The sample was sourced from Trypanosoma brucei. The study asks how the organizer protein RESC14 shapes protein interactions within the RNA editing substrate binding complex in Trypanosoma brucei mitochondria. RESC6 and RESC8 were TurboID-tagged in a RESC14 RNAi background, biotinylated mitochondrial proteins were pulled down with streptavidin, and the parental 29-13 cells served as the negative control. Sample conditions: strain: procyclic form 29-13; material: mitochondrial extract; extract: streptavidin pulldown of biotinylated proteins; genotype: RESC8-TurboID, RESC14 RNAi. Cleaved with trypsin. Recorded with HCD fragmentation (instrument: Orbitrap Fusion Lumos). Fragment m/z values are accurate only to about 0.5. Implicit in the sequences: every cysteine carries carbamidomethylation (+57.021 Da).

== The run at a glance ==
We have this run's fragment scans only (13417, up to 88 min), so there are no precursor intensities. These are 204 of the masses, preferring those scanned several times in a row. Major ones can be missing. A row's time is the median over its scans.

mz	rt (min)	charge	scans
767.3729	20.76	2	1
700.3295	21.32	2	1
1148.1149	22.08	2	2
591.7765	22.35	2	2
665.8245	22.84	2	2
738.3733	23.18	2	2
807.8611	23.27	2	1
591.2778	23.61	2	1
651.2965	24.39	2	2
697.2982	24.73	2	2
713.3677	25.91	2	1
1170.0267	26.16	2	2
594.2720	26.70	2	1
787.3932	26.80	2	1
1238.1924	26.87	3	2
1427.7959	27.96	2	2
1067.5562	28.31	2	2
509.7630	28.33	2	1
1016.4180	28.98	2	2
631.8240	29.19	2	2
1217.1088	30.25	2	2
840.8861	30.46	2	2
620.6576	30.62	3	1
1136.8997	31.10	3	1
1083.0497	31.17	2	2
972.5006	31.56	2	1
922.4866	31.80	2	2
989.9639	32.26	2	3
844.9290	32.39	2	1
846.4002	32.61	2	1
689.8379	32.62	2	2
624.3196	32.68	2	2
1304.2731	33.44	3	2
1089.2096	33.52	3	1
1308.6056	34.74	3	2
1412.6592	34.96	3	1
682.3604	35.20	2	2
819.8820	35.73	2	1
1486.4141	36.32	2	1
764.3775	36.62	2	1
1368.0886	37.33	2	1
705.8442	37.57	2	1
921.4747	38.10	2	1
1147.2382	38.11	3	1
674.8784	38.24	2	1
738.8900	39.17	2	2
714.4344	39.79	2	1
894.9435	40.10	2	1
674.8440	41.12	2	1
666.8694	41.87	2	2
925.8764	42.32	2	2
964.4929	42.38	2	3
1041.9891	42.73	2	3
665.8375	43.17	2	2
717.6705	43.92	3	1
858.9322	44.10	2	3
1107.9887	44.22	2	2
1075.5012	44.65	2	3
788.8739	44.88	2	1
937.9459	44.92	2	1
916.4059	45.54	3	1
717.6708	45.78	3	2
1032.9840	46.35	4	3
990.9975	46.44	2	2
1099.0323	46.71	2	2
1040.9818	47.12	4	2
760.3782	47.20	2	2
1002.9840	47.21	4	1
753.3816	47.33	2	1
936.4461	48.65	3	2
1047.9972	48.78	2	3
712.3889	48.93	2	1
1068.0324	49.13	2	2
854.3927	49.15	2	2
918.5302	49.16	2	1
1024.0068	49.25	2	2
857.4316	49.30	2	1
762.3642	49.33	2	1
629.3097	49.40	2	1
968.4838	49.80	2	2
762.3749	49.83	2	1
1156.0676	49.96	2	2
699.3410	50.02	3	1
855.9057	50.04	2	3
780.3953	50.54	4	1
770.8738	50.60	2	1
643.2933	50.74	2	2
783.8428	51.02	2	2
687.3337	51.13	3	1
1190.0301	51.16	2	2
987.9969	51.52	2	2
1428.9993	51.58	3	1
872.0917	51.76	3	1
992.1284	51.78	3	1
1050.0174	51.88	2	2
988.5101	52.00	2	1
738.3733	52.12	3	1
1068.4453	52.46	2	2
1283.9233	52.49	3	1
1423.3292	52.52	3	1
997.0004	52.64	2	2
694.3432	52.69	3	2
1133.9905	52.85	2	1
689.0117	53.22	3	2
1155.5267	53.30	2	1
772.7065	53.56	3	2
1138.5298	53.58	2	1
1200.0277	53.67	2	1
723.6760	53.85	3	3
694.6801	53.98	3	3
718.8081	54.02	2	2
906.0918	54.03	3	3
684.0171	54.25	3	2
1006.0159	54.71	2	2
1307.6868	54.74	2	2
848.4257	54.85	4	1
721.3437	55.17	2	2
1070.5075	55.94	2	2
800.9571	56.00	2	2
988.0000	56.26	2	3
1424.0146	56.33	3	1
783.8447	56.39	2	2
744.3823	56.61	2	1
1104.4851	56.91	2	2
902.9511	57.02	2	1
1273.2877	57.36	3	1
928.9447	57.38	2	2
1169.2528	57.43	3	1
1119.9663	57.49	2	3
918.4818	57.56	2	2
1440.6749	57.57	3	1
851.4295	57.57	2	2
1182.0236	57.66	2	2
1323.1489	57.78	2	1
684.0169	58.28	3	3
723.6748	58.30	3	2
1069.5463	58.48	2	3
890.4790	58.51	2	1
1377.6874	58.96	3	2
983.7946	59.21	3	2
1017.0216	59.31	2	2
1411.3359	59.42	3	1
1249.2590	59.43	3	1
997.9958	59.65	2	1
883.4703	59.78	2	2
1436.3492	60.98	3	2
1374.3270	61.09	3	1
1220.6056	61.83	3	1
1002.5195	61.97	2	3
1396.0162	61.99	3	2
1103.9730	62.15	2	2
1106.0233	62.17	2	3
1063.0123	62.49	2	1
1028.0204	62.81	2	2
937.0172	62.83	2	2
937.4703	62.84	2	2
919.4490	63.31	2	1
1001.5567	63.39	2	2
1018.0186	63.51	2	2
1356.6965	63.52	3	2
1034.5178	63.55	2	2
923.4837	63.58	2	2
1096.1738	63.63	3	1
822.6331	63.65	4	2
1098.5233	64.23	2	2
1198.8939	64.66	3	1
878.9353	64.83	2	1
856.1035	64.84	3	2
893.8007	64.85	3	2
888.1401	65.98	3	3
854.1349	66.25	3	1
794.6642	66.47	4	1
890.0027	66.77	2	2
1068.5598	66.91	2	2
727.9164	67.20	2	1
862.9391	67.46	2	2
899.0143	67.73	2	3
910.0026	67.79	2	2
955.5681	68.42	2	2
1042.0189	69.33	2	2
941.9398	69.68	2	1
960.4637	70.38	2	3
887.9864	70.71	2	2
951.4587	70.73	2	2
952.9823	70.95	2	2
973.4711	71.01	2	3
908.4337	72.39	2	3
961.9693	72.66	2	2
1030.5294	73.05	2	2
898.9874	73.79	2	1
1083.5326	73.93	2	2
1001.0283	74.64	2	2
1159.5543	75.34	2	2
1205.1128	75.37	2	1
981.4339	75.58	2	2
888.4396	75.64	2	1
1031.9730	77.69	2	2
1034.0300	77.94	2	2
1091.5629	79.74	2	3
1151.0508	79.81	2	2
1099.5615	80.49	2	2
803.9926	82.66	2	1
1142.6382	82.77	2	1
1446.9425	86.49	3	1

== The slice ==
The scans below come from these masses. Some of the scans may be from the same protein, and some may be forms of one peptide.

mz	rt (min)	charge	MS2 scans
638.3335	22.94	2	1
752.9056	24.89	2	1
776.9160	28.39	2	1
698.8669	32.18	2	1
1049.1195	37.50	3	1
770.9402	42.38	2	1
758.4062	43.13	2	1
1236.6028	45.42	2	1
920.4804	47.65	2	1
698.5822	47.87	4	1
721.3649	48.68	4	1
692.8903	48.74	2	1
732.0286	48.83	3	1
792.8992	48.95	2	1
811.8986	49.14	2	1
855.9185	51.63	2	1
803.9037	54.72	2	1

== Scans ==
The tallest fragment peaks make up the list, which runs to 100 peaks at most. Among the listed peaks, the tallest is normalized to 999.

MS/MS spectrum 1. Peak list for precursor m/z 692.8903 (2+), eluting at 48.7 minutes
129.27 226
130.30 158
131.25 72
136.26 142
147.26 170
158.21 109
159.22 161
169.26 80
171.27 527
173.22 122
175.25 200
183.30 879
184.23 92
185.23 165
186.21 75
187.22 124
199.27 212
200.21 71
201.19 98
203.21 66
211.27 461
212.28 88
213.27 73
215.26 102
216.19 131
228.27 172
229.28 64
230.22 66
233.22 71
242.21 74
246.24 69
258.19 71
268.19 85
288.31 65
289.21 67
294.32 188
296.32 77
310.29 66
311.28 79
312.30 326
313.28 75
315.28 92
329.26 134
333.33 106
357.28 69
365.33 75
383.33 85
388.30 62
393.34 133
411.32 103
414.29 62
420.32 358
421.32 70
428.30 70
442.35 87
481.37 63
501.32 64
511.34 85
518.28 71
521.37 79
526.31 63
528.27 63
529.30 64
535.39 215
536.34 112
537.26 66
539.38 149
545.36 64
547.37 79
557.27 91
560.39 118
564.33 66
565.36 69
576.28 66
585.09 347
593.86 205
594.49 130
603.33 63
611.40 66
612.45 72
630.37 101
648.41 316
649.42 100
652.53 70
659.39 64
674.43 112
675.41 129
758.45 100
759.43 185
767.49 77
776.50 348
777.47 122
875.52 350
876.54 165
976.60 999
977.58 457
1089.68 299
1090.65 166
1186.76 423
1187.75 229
What it could be:
1. VVPLTVQLDSGEK, high
From: Uncharacterized protein (30M24.380, Q586P5)
Peak annotations: 129.27 = y1-H2O, 147.26 = y1, 171.27 = a2, 199.27 = b2, 258.19 = y2-H2O, 296.32 = b3, 315.28 = y3-H2O, 333.33 = y3, 420.32 = y4, 421.32 = y4 isotope, 518.28 = y5-NH3, 535.39 = y5, 545.36 = y10++, 585.09 = y11-H2O++, 593.86 = y11++, 630.37 = y6-H2O, 648.41 = y6, 649.42 = y6 isotope, 758.45 = y7-H2O, 759.43 = y7-NH3, 776.50 = y7, 777.47 = y7 isotope, 875.52 = y8, 876.54 = y8 isotope, 976.60 = y9, 977.58 = y9 isotope, 1089.68 = y10, 1090.65 = y10 isotope, 1186.76 = y11, 1187.75 = y11 isotope

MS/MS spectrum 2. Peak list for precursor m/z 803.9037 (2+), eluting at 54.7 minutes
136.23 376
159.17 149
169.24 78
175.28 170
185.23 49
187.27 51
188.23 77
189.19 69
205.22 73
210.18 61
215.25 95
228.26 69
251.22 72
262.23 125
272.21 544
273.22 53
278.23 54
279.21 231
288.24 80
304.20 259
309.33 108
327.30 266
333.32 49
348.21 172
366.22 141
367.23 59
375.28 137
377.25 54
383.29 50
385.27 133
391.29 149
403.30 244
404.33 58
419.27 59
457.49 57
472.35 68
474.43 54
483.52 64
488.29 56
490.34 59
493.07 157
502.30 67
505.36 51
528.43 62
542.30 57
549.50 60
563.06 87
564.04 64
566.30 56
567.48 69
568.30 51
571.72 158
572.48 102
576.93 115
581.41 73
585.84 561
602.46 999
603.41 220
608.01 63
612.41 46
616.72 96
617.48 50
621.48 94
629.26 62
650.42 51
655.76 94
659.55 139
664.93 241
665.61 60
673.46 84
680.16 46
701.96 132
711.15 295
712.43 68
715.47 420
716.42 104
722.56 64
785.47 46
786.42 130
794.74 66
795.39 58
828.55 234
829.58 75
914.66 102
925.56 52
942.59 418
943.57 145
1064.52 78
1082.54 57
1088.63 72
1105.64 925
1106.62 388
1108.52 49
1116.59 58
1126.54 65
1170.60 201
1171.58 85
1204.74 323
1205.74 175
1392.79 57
What it could be:
1. VDGMVYNLLPNSER, high
From: Uncharacterized protein (30M24.380, Q586P5)
Peak annotations: 136.23 = imm Y, 175.28 = y1, 187.27 = a2, 215.25 = b2, 272.21 = b3, 304.20 = y2, 375.28 = a4, 385.27 = b4-H2O, 391.29 = y3, 403.30 = b4, 404.33 = b4 isotope, 488.29 = y4-NH3, 502.30 = b5, 505.36 = y4, 602.46 = y5, 603.41 = y5 isotope, 659.55 = y11-H2O++, 715.47 = y6, 716.42 = y6 isotope, 828.55 = y7, 829.58 = y7 isotope, 925.56 = y8-NH3, 942.59 = y8, 943.57 = y8 isotope, 1088.63 = y9-NH3, 1105.64 = y9, 1106.62 = y9 isotope, 1204.74 = y10, 1205.74 = y10 isotope, 1392.79 = y12

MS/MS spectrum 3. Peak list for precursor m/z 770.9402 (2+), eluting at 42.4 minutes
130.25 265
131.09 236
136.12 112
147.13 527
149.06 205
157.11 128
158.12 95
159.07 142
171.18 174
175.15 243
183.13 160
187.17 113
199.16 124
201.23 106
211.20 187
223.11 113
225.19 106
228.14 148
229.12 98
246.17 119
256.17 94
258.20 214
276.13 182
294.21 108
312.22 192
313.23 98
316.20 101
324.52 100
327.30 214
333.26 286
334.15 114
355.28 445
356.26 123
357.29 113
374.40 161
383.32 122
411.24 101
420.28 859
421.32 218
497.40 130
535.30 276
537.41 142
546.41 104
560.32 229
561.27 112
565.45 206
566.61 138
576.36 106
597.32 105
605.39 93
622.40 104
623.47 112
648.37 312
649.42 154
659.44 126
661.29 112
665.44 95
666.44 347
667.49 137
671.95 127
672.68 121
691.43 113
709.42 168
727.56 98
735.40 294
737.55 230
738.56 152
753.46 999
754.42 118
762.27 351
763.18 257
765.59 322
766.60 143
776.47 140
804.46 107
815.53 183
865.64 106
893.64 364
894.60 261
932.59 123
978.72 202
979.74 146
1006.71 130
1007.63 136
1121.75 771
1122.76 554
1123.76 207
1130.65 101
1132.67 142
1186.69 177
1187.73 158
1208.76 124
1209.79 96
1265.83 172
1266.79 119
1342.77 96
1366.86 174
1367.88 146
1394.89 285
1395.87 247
Against scan 1, the neutral mass is about 156.10 Da heavier. Recurring here: that scan's y1, y3, y4, y5, y6, y7 and y11. Shifted by that mass: scan 1's b2 to 355.28 (b3 here).
What it could be:
1. RVVPLTVQLDSGEK, high
From: Uncharacterized protein (30M24.380, Q586P5)
Peak annotations: 147.13 = y1, 256.17 = b2, 258.20 = y2-H2O, 276.13 = y2, 316.20 = y3-NH3, 327.30 = a3, 333.26 = y3, 355.28 = b3, 356.26 = b3 isotope, 420.28 = y4, 421.32 = y4 isotope, 535.30 = y5, 537.41 = a5, 565.45 = b5, 648.37 = y6, 666.44 = b6, 667.49 = b6 isotope, 762.27 = p-H2O++, 765.59 = b7, 766.60 = b7 isotope, 776.47 = y7, 893.64 = b8, 894.60 = b8 isotope, 1006.71 = b9, 1121.75 = b10, 1122.76 = b10 isotope, 1186.69 = y11, 1187.73 = y11 isotope, 1208.76 = b11, 1209.79 = b11 isotope, 1265.83 = b12, 1266.79 = b12 isotope, 1366.86 = y13-H2O or a13, 1394.89 = b13, 1395.87 = b13 isotope

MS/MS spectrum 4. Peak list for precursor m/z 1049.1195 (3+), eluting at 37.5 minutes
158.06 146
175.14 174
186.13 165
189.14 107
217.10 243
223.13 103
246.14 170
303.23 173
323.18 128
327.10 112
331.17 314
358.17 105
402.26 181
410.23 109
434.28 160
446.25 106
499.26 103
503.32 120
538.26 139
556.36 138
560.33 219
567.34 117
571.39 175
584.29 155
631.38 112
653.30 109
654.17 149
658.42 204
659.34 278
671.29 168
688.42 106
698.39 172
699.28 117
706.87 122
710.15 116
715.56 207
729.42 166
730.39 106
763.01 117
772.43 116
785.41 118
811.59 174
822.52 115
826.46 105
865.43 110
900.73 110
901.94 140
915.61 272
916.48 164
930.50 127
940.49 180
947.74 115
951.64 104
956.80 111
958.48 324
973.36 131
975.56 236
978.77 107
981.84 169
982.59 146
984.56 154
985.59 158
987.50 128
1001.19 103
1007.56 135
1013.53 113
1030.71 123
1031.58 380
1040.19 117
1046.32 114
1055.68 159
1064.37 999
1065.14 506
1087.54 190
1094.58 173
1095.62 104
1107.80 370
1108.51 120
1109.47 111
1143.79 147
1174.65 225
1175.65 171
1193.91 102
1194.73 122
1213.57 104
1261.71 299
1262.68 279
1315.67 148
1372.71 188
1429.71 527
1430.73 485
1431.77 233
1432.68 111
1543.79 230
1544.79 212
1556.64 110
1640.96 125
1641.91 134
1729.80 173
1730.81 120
What it could be:
1. SENANGDATASPGATAGENPASSGDWASHMQR as its M+1 isotope, very low
2. SENANGDATASPGATAGEN(+0.98)PASSGDWASHMQR, very low
3. SENAN(+0.98)GDATASPGATAGENPASSGDWASHMQR, very low
From: Uncharacterized protein (30M24.380, Q586P5), if the peptide is right
Peak annotations for the first candidate: 175.14 = y1, 189.14 = a2, 217.10 = b2, 303.23 = y2, 331.17 = b3, 402.26 = b4, 434.28 = y3, 499.26 = b5-NH3, 571.39 = y4, 631.38 = y11++, 658.42 = y5, 671.29 = b7-NH3, 688.42 = b7, 715.56 = y13++, 729.42 = y6, 772.43 = y14++, 865.43 = y16++, 915.61 = y7, 916.48 = y7 isotope, 951.64 = y18++, 1013.53 = y8-NH3, 1064.37 = y21++, 1087.54 = y9, 1107.80 = y22++, 1174.65 = y10, 1175.65 = y10 isotope, 1193.91 = y24++, 1261.71 = y11, 1262.68 = y11 isotope, 1429.71 = y13, 1430.73 = y13 isotope, 1543.79 = y14, 1544.79 = y14 isotope, 1729.80 = y16, 1730.81 = y16 isotope

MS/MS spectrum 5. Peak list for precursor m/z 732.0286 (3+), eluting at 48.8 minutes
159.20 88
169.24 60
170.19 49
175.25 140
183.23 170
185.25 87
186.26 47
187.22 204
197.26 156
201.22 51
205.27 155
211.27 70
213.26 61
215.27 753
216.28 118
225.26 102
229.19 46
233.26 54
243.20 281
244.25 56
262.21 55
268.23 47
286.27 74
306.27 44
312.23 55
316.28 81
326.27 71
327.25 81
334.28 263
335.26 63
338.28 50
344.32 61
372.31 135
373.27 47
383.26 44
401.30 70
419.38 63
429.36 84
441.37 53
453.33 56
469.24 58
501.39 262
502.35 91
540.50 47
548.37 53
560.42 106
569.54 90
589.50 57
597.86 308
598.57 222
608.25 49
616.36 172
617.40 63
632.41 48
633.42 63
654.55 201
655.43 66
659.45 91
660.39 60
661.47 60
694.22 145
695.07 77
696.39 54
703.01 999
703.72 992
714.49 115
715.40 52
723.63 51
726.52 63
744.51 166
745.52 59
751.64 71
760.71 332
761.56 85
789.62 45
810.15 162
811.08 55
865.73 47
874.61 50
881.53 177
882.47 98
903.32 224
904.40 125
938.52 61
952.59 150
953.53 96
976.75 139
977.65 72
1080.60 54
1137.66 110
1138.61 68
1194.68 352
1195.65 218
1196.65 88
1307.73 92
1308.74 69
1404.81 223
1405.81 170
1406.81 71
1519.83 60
What it could be:
1. ELFGEVDPLGGQAHKDYYR, high
From: Uncharacterized protein (30M24.380, Q586P5)
Peak annotations: 175.25 = y1, 215.27 = a2, 225.26 = b2-H2O, 243.20 = b2, 338.28 = y2, 372.31 = b3-H2O, 373.27 = b3-H2O isotope, 429.36 = b4-H2O, 441.37 = y6++, 501.39 = y3, 502.35 = y3 isotope, 548.37 = a5, 560.42 = y9-H2O++, 569.54 = y9++, 597.86 = y10++, 616.36 = y4, 617.40 = y4 isotope, 654.55 = y11++, 703.01 = y12++, 744.51 = y5, 745.52 = y5 isotope, 760.71 = y13++, 810.15 = y14++, 874.61 = y15++, 881.53 = y6, 882.47 = y6 isotope, 903.32 = y16++, 952.59 = y7, 953.53 = y7 isotope, 976.75 = y17++, 1080.60 = y8, 1137.66 = y9, 1138.61 = y9 isotope, 1194.68 = y10, 1195.65 = y10 isotope, 1307.73 = y11, 1308.74 = y11 isotope, 1404.81 = y12, 1405.81 = y12 isotope, 1519.83 = y13

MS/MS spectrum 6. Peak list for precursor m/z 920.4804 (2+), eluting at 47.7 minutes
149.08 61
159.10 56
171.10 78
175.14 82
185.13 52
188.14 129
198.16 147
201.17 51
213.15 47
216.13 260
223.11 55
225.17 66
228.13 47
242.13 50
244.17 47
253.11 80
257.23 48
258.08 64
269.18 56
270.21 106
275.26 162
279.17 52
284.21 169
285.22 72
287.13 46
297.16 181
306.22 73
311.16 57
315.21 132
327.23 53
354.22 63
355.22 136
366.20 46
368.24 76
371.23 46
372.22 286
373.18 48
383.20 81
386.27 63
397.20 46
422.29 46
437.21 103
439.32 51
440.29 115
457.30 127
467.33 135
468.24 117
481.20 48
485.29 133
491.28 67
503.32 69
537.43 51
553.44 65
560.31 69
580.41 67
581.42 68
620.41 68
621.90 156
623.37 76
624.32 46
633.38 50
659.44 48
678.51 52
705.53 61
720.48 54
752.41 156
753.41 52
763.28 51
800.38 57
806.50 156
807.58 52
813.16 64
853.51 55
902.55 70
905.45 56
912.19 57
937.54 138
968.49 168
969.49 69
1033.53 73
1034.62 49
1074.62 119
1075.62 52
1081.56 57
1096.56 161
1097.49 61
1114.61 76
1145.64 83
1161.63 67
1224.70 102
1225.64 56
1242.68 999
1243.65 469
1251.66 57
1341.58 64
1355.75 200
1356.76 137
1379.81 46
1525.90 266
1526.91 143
What it could be:
1. NTVGLLPAHMWETDKK, high
From: Uncharacterized protein (30M24.380, Q586P5)
Peak annotations: 159.10 = imm W, 188.14 = a2, 198.16 = b2-H2O, 216.13 = b2, 257.23 = y2-H2O, 275.26 = y2, 297.16 = b3-H2O, 315.21 = b3, 354.22 = b4-H2O, 355.22 = b4-NH3, 372.22 = b4, 457.30 = a5, 467.33 = b5-H2O, 485.29 = b5, 491.28 = y4, 580.41 = b6-H2O, 581.42 = b6-NH3, 620.41 = y5, 621.90 = y10++, 806.50 = y6, 807.58 = y6 isotope, 937.54 = y7, 1034.62 = b10, 1074.62 = y8, 1075.62 = y8 isotope, 1145.64 = y9, 1224.70 = y10-H2O, 1242.68 = y10, 1243.65 = y10 isotope, 1355.75 = y11, 1356.76 = y11 isotope, 1525.90 = y13, 1526.91 = y13 isotope

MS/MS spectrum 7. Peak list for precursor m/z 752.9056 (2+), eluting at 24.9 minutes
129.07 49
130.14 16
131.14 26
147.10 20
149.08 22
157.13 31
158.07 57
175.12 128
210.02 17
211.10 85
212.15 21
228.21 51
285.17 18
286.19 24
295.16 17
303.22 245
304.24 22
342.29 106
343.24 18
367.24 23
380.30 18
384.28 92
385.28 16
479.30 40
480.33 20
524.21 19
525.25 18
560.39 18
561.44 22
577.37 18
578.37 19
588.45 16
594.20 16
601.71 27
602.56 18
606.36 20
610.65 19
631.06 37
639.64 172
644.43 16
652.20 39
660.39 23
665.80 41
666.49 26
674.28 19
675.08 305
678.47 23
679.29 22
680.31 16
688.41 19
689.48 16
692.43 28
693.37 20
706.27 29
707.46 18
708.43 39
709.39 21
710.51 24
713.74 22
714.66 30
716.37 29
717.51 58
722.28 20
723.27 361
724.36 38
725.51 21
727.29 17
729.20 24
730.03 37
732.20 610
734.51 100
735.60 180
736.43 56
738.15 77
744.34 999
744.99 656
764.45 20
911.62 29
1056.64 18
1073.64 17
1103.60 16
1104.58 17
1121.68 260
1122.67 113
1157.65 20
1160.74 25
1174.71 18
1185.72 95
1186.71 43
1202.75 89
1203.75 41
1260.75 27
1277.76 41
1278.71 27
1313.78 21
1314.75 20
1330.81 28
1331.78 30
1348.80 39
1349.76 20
What it could be:
1. ARRPIFSSSAEQR, high
From: Uncharacterized protein (30M24.380, Q586P5)
Peak annotations: 157.13 = y1-H2O, 158.07 = y1-NH3, 175.12 = y1, 211.10 = b2-NH3, 228.21 = b2, 286.19 = y2-NH3, 303.22 = y2, 367.24 = b3-NH3, 384.28 = b3, 385.28 = b3 isotope, 561.44 = y10++, 639.64 = y11++, 660.39 = y6-NH3, 717.51 = y12++, 744.34 = p-H2O++, 764.45 = y7, 911.62 = y8, 1073.64 = b10, 1121.68 = y10, 1122.67 = y10 isotope, 1185.72 = b11-NH3, 1186.71 = b11-NH3 isotope, 1202.75 = b11, 1203.75 = b11 isotope, 1260.75 = y11-NH3, 1277.76 = y11, 1278.71 = y11 isotope, 1313.78 = b12-NH3, 1314.75 = b12-NH3 isotope, 1330.81 = b12

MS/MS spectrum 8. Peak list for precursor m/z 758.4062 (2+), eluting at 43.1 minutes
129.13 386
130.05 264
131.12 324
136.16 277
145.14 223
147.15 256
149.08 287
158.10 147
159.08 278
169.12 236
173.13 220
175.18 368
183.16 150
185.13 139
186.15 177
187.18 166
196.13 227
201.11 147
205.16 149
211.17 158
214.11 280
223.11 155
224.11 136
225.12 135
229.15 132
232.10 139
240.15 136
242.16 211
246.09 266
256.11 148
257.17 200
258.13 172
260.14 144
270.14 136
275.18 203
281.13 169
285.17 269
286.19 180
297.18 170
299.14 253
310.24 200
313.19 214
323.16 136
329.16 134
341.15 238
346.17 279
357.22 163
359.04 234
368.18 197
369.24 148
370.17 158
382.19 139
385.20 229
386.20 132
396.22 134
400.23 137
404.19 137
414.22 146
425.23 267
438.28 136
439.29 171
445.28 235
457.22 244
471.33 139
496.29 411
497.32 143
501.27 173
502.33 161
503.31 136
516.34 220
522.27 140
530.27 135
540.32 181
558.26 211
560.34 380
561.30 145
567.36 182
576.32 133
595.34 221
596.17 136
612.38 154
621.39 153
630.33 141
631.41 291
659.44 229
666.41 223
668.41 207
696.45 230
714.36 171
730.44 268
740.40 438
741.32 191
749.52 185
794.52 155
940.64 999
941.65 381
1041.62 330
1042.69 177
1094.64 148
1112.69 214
What it could be:
1. GSSATATPLVDAVAQK, high
From: Uncharacterized protein (30M24.380, Q586P5)
Peak annotations: 129.13 = y1-H2O, 145.14 = b2, 147.15 = y1, 214.11 = b3-H2O, 232.10 = b3, 257.17 = y2-H2O, 275.18 = y2, 285.17 = b4-H2O, 346.17 = y3, 404.19 = b5, 445.28 = y4, 457.22 = b6-H2O, 516.34 = y5, 558.26 = b7-H2O, 576.32 = b7, 631.41 = y6, 730.44 = y7, 749.52 = p-H2O++, 940.64 = y9, 941.65 = y9 isotope, 1041.62 = y10, 1042.69 = y10 isotope, 1094.64 = y11-H2O, 1112.69 = y11

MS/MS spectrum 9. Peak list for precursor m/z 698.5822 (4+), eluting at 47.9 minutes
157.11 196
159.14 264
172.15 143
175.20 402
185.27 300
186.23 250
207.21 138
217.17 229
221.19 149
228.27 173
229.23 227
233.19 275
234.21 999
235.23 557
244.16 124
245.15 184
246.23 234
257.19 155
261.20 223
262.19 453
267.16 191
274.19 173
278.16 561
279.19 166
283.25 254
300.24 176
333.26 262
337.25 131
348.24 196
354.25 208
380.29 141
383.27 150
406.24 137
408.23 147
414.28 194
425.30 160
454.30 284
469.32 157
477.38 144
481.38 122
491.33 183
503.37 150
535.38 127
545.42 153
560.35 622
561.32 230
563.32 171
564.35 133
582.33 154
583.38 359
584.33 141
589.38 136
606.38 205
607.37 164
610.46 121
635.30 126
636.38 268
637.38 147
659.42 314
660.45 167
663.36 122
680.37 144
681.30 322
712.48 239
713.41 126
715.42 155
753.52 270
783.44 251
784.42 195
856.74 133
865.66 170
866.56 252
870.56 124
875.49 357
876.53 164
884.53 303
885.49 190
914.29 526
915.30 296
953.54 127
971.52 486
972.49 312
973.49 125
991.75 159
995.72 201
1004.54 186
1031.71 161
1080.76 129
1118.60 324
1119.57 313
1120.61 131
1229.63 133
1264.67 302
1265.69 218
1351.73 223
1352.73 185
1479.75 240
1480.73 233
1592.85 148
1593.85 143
What it could be:
1. NFANGGAVAYPHIQSPYEYEEAAHR, high
From: Uncharacterized protein (30M24.380, Q586P5)
Peak annotations: 175.20 = y1, 234.21 = a2, 244.16 = b2-H2O, 245.15 = b2-NH3, 262.19 = b2, 333.26 = b3, 383.27 = y3, 454.30 = y4, 583.38 = y5, 584.33 = y5 isotope, 712.48 = y6, 865.66 = y14++, 875.49 = y7, 876.53 = y7 isotope, 914.29 = y15++, 995.72 = y16++, 1004.54 = y8, 1080.76 = y18++, 1264.67 = y10, 1351.73 = y11, 1352.73 = y11 isotope, 1479.75 = y12, 1480.73 = y12 isotope, 1592.85 = y13, 1593.85 = y13 isotope

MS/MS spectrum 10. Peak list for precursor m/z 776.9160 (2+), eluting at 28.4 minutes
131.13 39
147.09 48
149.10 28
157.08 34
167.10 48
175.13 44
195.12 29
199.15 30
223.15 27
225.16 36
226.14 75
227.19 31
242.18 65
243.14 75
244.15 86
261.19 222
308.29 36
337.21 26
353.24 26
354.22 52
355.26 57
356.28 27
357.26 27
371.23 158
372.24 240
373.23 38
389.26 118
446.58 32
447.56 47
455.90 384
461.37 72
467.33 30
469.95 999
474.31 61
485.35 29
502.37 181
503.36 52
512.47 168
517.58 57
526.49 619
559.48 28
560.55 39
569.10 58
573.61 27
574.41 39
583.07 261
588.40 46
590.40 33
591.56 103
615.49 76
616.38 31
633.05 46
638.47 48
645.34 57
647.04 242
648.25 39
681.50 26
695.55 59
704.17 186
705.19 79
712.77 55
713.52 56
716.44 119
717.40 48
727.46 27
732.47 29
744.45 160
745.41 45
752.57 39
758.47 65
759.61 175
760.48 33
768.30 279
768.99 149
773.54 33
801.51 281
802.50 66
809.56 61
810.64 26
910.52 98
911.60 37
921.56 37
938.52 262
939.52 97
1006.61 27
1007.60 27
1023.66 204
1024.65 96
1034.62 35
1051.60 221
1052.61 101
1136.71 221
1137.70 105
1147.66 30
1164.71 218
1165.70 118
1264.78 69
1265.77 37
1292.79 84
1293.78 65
What it could be:
1. RSTENGVGHLLQNK, high
From: Uncharacterized protein (30M24.380, Q586P5)
Peak annotations: 147.09 = y1, 226.14 = b2-H2O, 244.15 = b2 or y2-NH3, 261.19 = y2, 371.23 = y3-H2O, 372.24 = y3-NH3, 373.23 = y3-NH3 isotope, 389.26 = y3, 469.95 = b9++, 474.31 = b4, 485.35 = y4-NH3, 502.37 = y4, 503.36 = y4 isotope, 526.49 = b10++, 583.07 = b11++, 588.40 = b5, 615.49 = y5, 616.38 = y5 isotope, 645.34 = b6, 704.17 = b13++, 716.44 = a7, 727.46 = b7-NH3, 744.45 = b7, 745.41 = b7 isotope, 752.57 = y6, 768.30 = p-H2O++, 801.51 = b8, 802.50 = b8 isotope, 809.56 = y7, 810.64 = y7 isotope, 910.52 = a9, 921.56 = b9-NH3, 938.52 = b9, 939.52 = b9 isotope, 1034.62 = b10-NH3, 1051.60 = b10, 1052.61 = b10 isotope, 1136.71 = a11, 1147.66 = b11-NH3, 1164.71 = b11, 1165.70 = b11 isotope, 1264.78 = a12, 1292.79 = b12, 1293.78 = b12 isotope

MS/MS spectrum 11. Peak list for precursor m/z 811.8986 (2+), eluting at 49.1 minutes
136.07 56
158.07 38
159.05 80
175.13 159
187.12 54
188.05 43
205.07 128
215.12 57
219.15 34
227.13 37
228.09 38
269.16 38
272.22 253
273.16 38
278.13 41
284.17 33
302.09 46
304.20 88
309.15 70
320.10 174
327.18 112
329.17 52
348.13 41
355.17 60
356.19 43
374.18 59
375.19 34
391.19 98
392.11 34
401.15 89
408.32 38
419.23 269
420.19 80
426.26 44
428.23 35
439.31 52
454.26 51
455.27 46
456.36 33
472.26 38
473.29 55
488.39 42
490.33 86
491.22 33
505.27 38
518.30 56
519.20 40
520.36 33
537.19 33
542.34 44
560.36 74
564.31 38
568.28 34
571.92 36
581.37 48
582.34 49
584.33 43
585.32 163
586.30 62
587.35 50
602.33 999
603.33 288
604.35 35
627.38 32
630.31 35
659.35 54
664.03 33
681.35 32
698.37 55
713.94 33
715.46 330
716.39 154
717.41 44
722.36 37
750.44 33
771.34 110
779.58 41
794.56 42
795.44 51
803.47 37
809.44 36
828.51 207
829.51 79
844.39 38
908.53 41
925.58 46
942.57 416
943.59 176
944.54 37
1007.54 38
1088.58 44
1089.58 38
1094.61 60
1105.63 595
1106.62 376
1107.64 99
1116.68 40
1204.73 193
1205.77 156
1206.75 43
Against scan 2, the neutral mass is about 15.99 Da heavier. Shared peaks include that scan's y2, y4, y5, y6, y7, y8, y9 and y10. Shifted by that mass: that scan's b4 to 419.23, b5 to 518.30.
What it could be:
1. VDGM(+15.99)VYNLLPNSER, high
From: Uncharacterized protein (30M24.380, Q586P5)
Peak annotations: 136.07 = imm Y, 175.13 = y1, 187.12 = a2, 215.12 = b2, 272.22 = b3, 304.20 = y2, 374.18 = y3-NH3, 391.19 = y3 or a4, 401.15 = b4-H2O, 419.23 = b4, 420.19 = b4 isotope, 490.33 = a5, 505.27 = y4, 518.30 = b5, 584.33 = y5-H2O, 585.32 = y5-NH3, 586.30 = y5-NH3 isotope, 602.33 = y5, 603.33 = y5 isotope, 681.35 = b6, 698.37 = y6-NH3, 715.46 = y6, 716.39 = y6 isotope, 795.44 = b7, 828.51 = y7, 829.51 = y7 isotope, 908.53 = b8, 925.58 = y8-NH3, 942.57 = y8, 943.59 = y8 isotope, 1088.58 = y9-NH3, 1089.58 = y9-NH3 isotope, 1105.63 = y9, 1106.62 = y9 isotope, 1204.73 = y10, 1205.77 = y10 isotope

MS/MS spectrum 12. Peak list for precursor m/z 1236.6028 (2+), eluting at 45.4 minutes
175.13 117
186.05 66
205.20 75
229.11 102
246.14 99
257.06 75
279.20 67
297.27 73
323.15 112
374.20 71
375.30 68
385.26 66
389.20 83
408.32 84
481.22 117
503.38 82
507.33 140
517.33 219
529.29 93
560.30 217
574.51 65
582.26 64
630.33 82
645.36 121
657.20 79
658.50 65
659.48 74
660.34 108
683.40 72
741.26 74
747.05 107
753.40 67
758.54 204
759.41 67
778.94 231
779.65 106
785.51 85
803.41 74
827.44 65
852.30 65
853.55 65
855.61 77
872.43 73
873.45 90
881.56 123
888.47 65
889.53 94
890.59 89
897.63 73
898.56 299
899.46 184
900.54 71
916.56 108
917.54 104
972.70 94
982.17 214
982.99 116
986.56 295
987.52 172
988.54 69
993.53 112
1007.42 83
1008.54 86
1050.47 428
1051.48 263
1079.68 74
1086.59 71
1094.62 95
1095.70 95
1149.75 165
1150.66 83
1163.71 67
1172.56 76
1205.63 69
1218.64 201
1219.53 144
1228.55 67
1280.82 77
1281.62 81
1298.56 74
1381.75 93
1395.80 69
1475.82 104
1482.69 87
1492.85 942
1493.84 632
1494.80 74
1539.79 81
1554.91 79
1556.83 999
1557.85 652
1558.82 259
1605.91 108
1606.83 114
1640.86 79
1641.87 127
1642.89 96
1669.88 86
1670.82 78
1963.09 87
What it could be:
1. GTPYGAQQLPPNVVPSSM(+15.99)EEAQR, fairly high
From: Uncharacterized protein (30M24.380, Q586P5)
Peak annotations: 175.13 = y1, 374.20 = y3, 503.38 = y4, 529.29 = b6-H2O, 657.20 = b7-H2O, 658.50 = b7-NH3, 778.94 = y14++, 785.51 = b8-H2O, 803.41 = b8, 888.47 = a9, 898.56 = b9-H2O, 916.56 = b9, 1050.47 = y9, 1051.48 = y9 isotope, 1149.75 = y10, 1150.66 = y10 isotope, 1539.79 = y14-NH3, 1556.83 = y14, 1557.85 = y14 isotope, 1669.88 = y15, 1670.82 = y15 isotope

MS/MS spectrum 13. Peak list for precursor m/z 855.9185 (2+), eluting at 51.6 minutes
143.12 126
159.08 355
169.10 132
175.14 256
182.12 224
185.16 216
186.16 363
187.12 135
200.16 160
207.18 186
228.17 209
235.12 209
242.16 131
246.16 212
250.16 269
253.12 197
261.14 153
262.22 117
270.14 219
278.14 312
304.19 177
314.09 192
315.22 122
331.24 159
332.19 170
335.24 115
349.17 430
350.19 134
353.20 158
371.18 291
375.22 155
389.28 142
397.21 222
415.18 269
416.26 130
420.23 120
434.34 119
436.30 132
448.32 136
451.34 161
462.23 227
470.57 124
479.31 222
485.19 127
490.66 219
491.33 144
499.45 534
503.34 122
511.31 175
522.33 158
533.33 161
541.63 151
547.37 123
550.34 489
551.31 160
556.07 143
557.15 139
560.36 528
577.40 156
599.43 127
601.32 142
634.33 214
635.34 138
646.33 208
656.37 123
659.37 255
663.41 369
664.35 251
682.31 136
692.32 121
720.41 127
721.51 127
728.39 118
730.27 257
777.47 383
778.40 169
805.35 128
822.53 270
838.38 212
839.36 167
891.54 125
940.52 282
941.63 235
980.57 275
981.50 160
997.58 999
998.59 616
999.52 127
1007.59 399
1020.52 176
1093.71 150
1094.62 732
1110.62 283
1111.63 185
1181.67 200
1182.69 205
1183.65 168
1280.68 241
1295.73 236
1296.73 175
What it could be:
1. NLNHALNYGIANYAY, high
From: Uncharacterized protein (30M24.380, Q586P5)
Peak annotations: 182.12 = y1, 200.16 = a2, 228.17 = b2, 235.12 = y2-H2O, 253.12 = y2, 416.26 = y3, 451.34 = a4, 462.23 = b4-NH3, 479.31 = b4, 499.45 = b9++, 522.33 = a5, 533.33 = b5-NH3, 550.34 = b5, 551.31 = b5 isotope, 601.32 = y5, 646.33 = b6-NH3, 663.41 = b6, 777.47 = b7, 778.40 = b7 isotope, 940.52 = b8, 997.58 = b9, 998.59 = b9 isotope, 1110.62 = b10, 1111.63 = b10 isotope, 1181.67 = b11, 1295.73 = b12, 1296.73 = b12 isotope

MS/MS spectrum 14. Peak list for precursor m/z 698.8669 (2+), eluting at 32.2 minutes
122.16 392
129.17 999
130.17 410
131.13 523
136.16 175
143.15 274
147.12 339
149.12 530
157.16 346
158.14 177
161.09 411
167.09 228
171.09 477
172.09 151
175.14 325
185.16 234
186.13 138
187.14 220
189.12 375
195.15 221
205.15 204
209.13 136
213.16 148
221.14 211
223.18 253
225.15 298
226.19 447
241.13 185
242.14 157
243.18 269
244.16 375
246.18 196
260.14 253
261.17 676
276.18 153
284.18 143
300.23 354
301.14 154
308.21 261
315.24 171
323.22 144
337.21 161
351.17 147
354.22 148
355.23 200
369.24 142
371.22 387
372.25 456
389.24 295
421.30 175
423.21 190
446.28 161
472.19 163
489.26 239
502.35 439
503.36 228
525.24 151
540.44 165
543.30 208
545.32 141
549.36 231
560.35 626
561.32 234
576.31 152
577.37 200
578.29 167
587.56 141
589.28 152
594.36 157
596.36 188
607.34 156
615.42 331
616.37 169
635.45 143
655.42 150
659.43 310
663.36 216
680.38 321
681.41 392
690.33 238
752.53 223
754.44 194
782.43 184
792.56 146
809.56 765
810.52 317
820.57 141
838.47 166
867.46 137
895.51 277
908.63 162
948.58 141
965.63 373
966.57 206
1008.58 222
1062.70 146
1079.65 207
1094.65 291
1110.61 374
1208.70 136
Compared with scan 10, the neutral mass is about 156.10 Da lighter. Recurring here: that scan's y1, y2, y3, y4, y5, y6 and y7. Moved by the same mass: that scan's b6 to 489.26 (b5 here), b9 to 782.43 (b8 here), b10 to 895.51 (b9 here), b11 to 1008.58 (b10 here).
What it could be:
1. STENGVGHLLQNK, high
From: Uncharacterized protein (30M24.380, Q586P5)
Peak annotations: 129.17 = y1-H2O, 147.12 = y1, 161.09 = a2, 171.09 = b2-H2O, 189.12 = b2, 243.18 = y2-H2O, 261.17 = y2, 300.23 = b3-H2O, 371.22 = y3-H2O, 389.24 = y3, 472.19 = b5-NH3, 489.26 = b5, 502.35 = y4, 540.44 = y10++, 615.42 = y5, 616.37 = y5 isotope, 655.42 = y12++, 752.53 = y6, 782.43 = b8, 809.56 = y7, 810.52 = y7 isotope, 895.51 = b9, 908.63 = y8, 948.58 = y9-NH3, 965.63 = y9, 966.57 = y9 isotope, 1008.58 = b10, 1079.65 = y10, 1208.70 = y11

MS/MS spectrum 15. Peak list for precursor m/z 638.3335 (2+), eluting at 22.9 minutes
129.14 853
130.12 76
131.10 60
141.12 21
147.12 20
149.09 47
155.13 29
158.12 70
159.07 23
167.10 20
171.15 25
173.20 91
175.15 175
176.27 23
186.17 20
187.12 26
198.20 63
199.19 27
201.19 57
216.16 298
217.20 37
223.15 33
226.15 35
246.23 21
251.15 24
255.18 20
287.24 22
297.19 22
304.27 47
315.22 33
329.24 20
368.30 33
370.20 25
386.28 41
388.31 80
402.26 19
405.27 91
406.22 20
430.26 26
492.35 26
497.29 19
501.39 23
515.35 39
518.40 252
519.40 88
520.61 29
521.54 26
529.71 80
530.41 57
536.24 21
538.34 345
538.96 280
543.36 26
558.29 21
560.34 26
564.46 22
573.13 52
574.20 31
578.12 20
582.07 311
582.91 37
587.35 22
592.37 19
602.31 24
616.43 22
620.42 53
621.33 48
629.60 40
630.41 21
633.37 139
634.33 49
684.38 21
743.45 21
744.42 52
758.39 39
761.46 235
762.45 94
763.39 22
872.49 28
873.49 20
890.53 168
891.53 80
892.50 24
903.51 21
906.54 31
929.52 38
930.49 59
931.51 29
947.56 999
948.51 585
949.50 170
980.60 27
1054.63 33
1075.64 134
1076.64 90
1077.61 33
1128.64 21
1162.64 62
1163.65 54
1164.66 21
What it could be:
1. LSKGEQDLTER, high
From: Uncharacterized protein (30M24.380, Q586P5)
Peak annotations: 173.20 = a2, 175.15 = y1, 201.19 = b2, 287.24 = y2-NH3, 304.27 = y2, 329.24 = b3, 368.30 = b4-H2O, 386.28 = b4, 388.31 = y3-NH3, 405.27 = y3, 406.22 = y3 isotope, 497.29 = b5-H2O, 501.39 = y4-NH3, 515.35 = b5, 518.40 = y4, 519.40 = y4 isotope, 538.34 = y9++, 582.07 = y10++, 633.37 = y5, 634.33 = y5 isotope, 743.45 = y6-H2O, 744.42 = y6-NH3, 758.39 = b7, 761.46 = y6, 762.45 = y6 isotope, 872.49 = y7-H2O, 890.53 = y7, 891.53 = y7 isotope, 929.52 = y8-H2O, 930.49 = y8-NH3, 931.51 = y8-NH3 isotope, 947.56 = y8, 948.51 = y8 isotope, 1075.64 = y9, 1076.64 = y9 isotope, 1162.64 = y10, 1163.65 = y10 isotope

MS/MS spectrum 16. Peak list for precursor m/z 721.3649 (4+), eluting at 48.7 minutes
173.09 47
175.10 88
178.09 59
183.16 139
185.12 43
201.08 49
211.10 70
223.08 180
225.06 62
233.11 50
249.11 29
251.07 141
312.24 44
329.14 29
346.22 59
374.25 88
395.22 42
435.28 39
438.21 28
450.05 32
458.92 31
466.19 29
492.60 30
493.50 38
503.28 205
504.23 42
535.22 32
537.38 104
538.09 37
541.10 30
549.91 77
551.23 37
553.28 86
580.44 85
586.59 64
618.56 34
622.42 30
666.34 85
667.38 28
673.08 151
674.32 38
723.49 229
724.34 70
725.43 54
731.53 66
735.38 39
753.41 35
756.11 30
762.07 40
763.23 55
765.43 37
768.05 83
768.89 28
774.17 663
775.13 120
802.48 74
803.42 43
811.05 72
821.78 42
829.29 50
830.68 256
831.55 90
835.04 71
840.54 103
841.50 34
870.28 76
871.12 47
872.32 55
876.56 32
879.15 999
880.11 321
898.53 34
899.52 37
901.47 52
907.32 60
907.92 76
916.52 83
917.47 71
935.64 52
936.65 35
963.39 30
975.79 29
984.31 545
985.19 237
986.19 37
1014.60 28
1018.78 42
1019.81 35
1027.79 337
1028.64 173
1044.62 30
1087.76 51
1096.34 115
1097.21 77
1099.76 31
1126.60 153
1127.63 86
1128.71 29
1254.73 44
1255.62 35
What it could be:
1. YSIAEQHSPLPLTTGVDRDALDEAQR, high
From: Uncharacterized protein (30M24.380, Q586P5)
Peak annotations: 175.10 = y1, 223.08 = a2, 233.11 = b2-H2O, 251.07 = b2, 346.22 = b3-H2O, 374.25 = y3, 435.28 = b4, 503.28 = y4, 504.23 = y4 isotope, 537.38 = y9++, 673.08 = y12++, 723.49 = y13++, 774.17 = y14++, 802.48 = y7, 803.42 = y7 isotope, 830.68 = y15++, 840.54 = y23+++, 879.15 = y16++, 916.52 = b8, 935.64 = y17++, 984.31 = y18++, 1027.79 = y19++, 1096.34 = y20++, 1126.60 = b10, 1127.63 = b10 isotope

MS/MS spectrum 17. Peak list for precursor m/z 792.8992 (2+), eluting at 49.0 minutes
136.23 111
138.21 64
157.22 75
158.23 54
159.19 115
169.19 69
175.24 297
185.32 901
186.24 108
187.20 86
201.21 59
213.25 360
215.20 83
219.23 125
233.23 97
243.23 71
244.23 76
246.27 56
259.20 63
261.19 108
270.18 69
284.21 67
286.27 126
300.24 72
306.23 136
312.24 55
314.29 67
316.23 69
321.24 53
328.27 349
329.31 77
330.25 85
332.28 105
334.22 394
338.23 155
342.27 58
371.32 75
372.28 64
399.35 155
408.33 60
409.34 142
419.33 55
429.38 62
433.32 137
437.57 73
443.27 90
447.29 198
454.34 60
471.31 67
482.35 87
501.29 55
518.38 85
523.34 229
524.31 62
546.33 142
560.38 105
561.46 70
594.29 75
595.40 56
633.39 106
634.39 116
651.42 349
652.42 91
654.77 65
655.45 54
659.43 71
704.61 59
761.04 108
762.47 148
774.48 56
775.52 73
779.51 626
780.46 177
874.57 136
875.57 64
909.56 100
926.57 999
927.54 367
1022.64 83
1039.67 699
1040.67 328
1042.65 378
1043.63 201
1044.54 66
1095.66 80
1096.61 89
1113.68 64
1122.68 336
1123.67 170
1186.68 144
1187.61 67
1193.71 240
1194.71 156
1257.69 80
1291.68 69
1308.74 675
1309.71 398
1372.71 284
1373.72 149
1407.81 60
What it could be:
1. IVDAM(+15.99)LFQQNAYR, high
From: Uncharacterized protein (30M24.380, Q586P5)
Peak annotations: 136.23 = imm Y, 157.22 = y1-H2O, 175.24 = y1, 185.32 = a2, 213.25 = b2, 300.24 = a3, 321.24 = y2-NH3, 328.27 = b3, 338.23 = y2, 371.32 = a4, 399.35 = b4, 409.34 = y3, 518.38 = a5, 523.34 = y4, 524.31 = y4 isotope, 546.33 = b5, 633.39 = y5-H2O, 634.39 = y5-NH3, 651.42 = y5, 652.42 = y5 isotope, 659.43 = b6, 762.47 = y6-NH3, 779.51 = y6, 780.46 = y6 isotope, 909.56 = y7-NH3, 926.57 = y7, 927.54 = y7 isotope, 1022.64 = y8-NH3, 1039.67 = y8, 1040.67 = y8 isotope, 1186.68 = y9, 1187.61 = y9 isotope, 1257.69 = y10, 1372.71 = y11, 1373.72 = y11 isotope

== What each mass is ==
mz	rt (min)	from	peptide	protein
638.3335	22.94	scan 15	LSKGEQDLTER	30M24.380
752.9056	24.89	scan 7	ARRPIFSSSAEQR	30M24.380
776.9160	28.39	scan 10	RSTENGVGHLLQNK	30M24.380
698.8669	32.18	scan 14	STENGVGHLLQNK	30M24.380
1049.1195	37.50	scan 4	SENANGDATASPGATAGENPASSGDWASHMQR as its M+1 isotope (only a guess)	30M24.380, if the peptide is right
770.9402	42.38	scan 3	RVVPLTVQLDSGEK	30M24.380
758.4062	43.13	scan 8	GSSATATPLVDAVAQK	30M24.380
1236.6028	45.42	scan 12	GTPYGAQQLPPNVVPSSM(+15.99)EEAQR	30M24.380
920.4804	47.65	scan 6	NTVGLLPAHMWETDKK	30M24.380
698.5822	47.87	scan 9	NFANGGAVAYPHIQSPYEYEEAAHR	30M24.380
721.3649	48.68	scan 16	YSIAEQHSPLPLTTGVDRDALDEAQR	30M24.380
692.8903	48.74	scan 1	VVPLTVQLDSGEK	30M24.380
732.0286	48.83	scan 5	ELFGEVDPLGGQAHKDYYR	30M24.380
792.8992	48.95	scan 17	IVDAM(+15.99)LFQQNAYR	30M24.380
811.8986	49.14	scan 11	VDGM(+15.99)VYNLLPNSER	30M24.380
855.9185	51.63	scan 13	NLNHALNYGIANYAY	30M24.380
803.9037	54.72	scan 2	VDGMVYNLLPNSER	30M24.380

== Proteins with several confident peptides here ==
- Scans 1, 2, 3, 5, 6, 7, 8, 9, 10, 11, 12, 13, 14, 15, 16 and 17: 15 peptides of Uncharacterized protein (30M24.380, Q586P5). These scans cover residues 79-97, 111-135, 215-240, 294-316, 320-335, 407-419, 433-446, 456-466, 779-806, 825-839, 880-892 and 1140-1155 of its 1181 residues. Scan 4 may belong here too.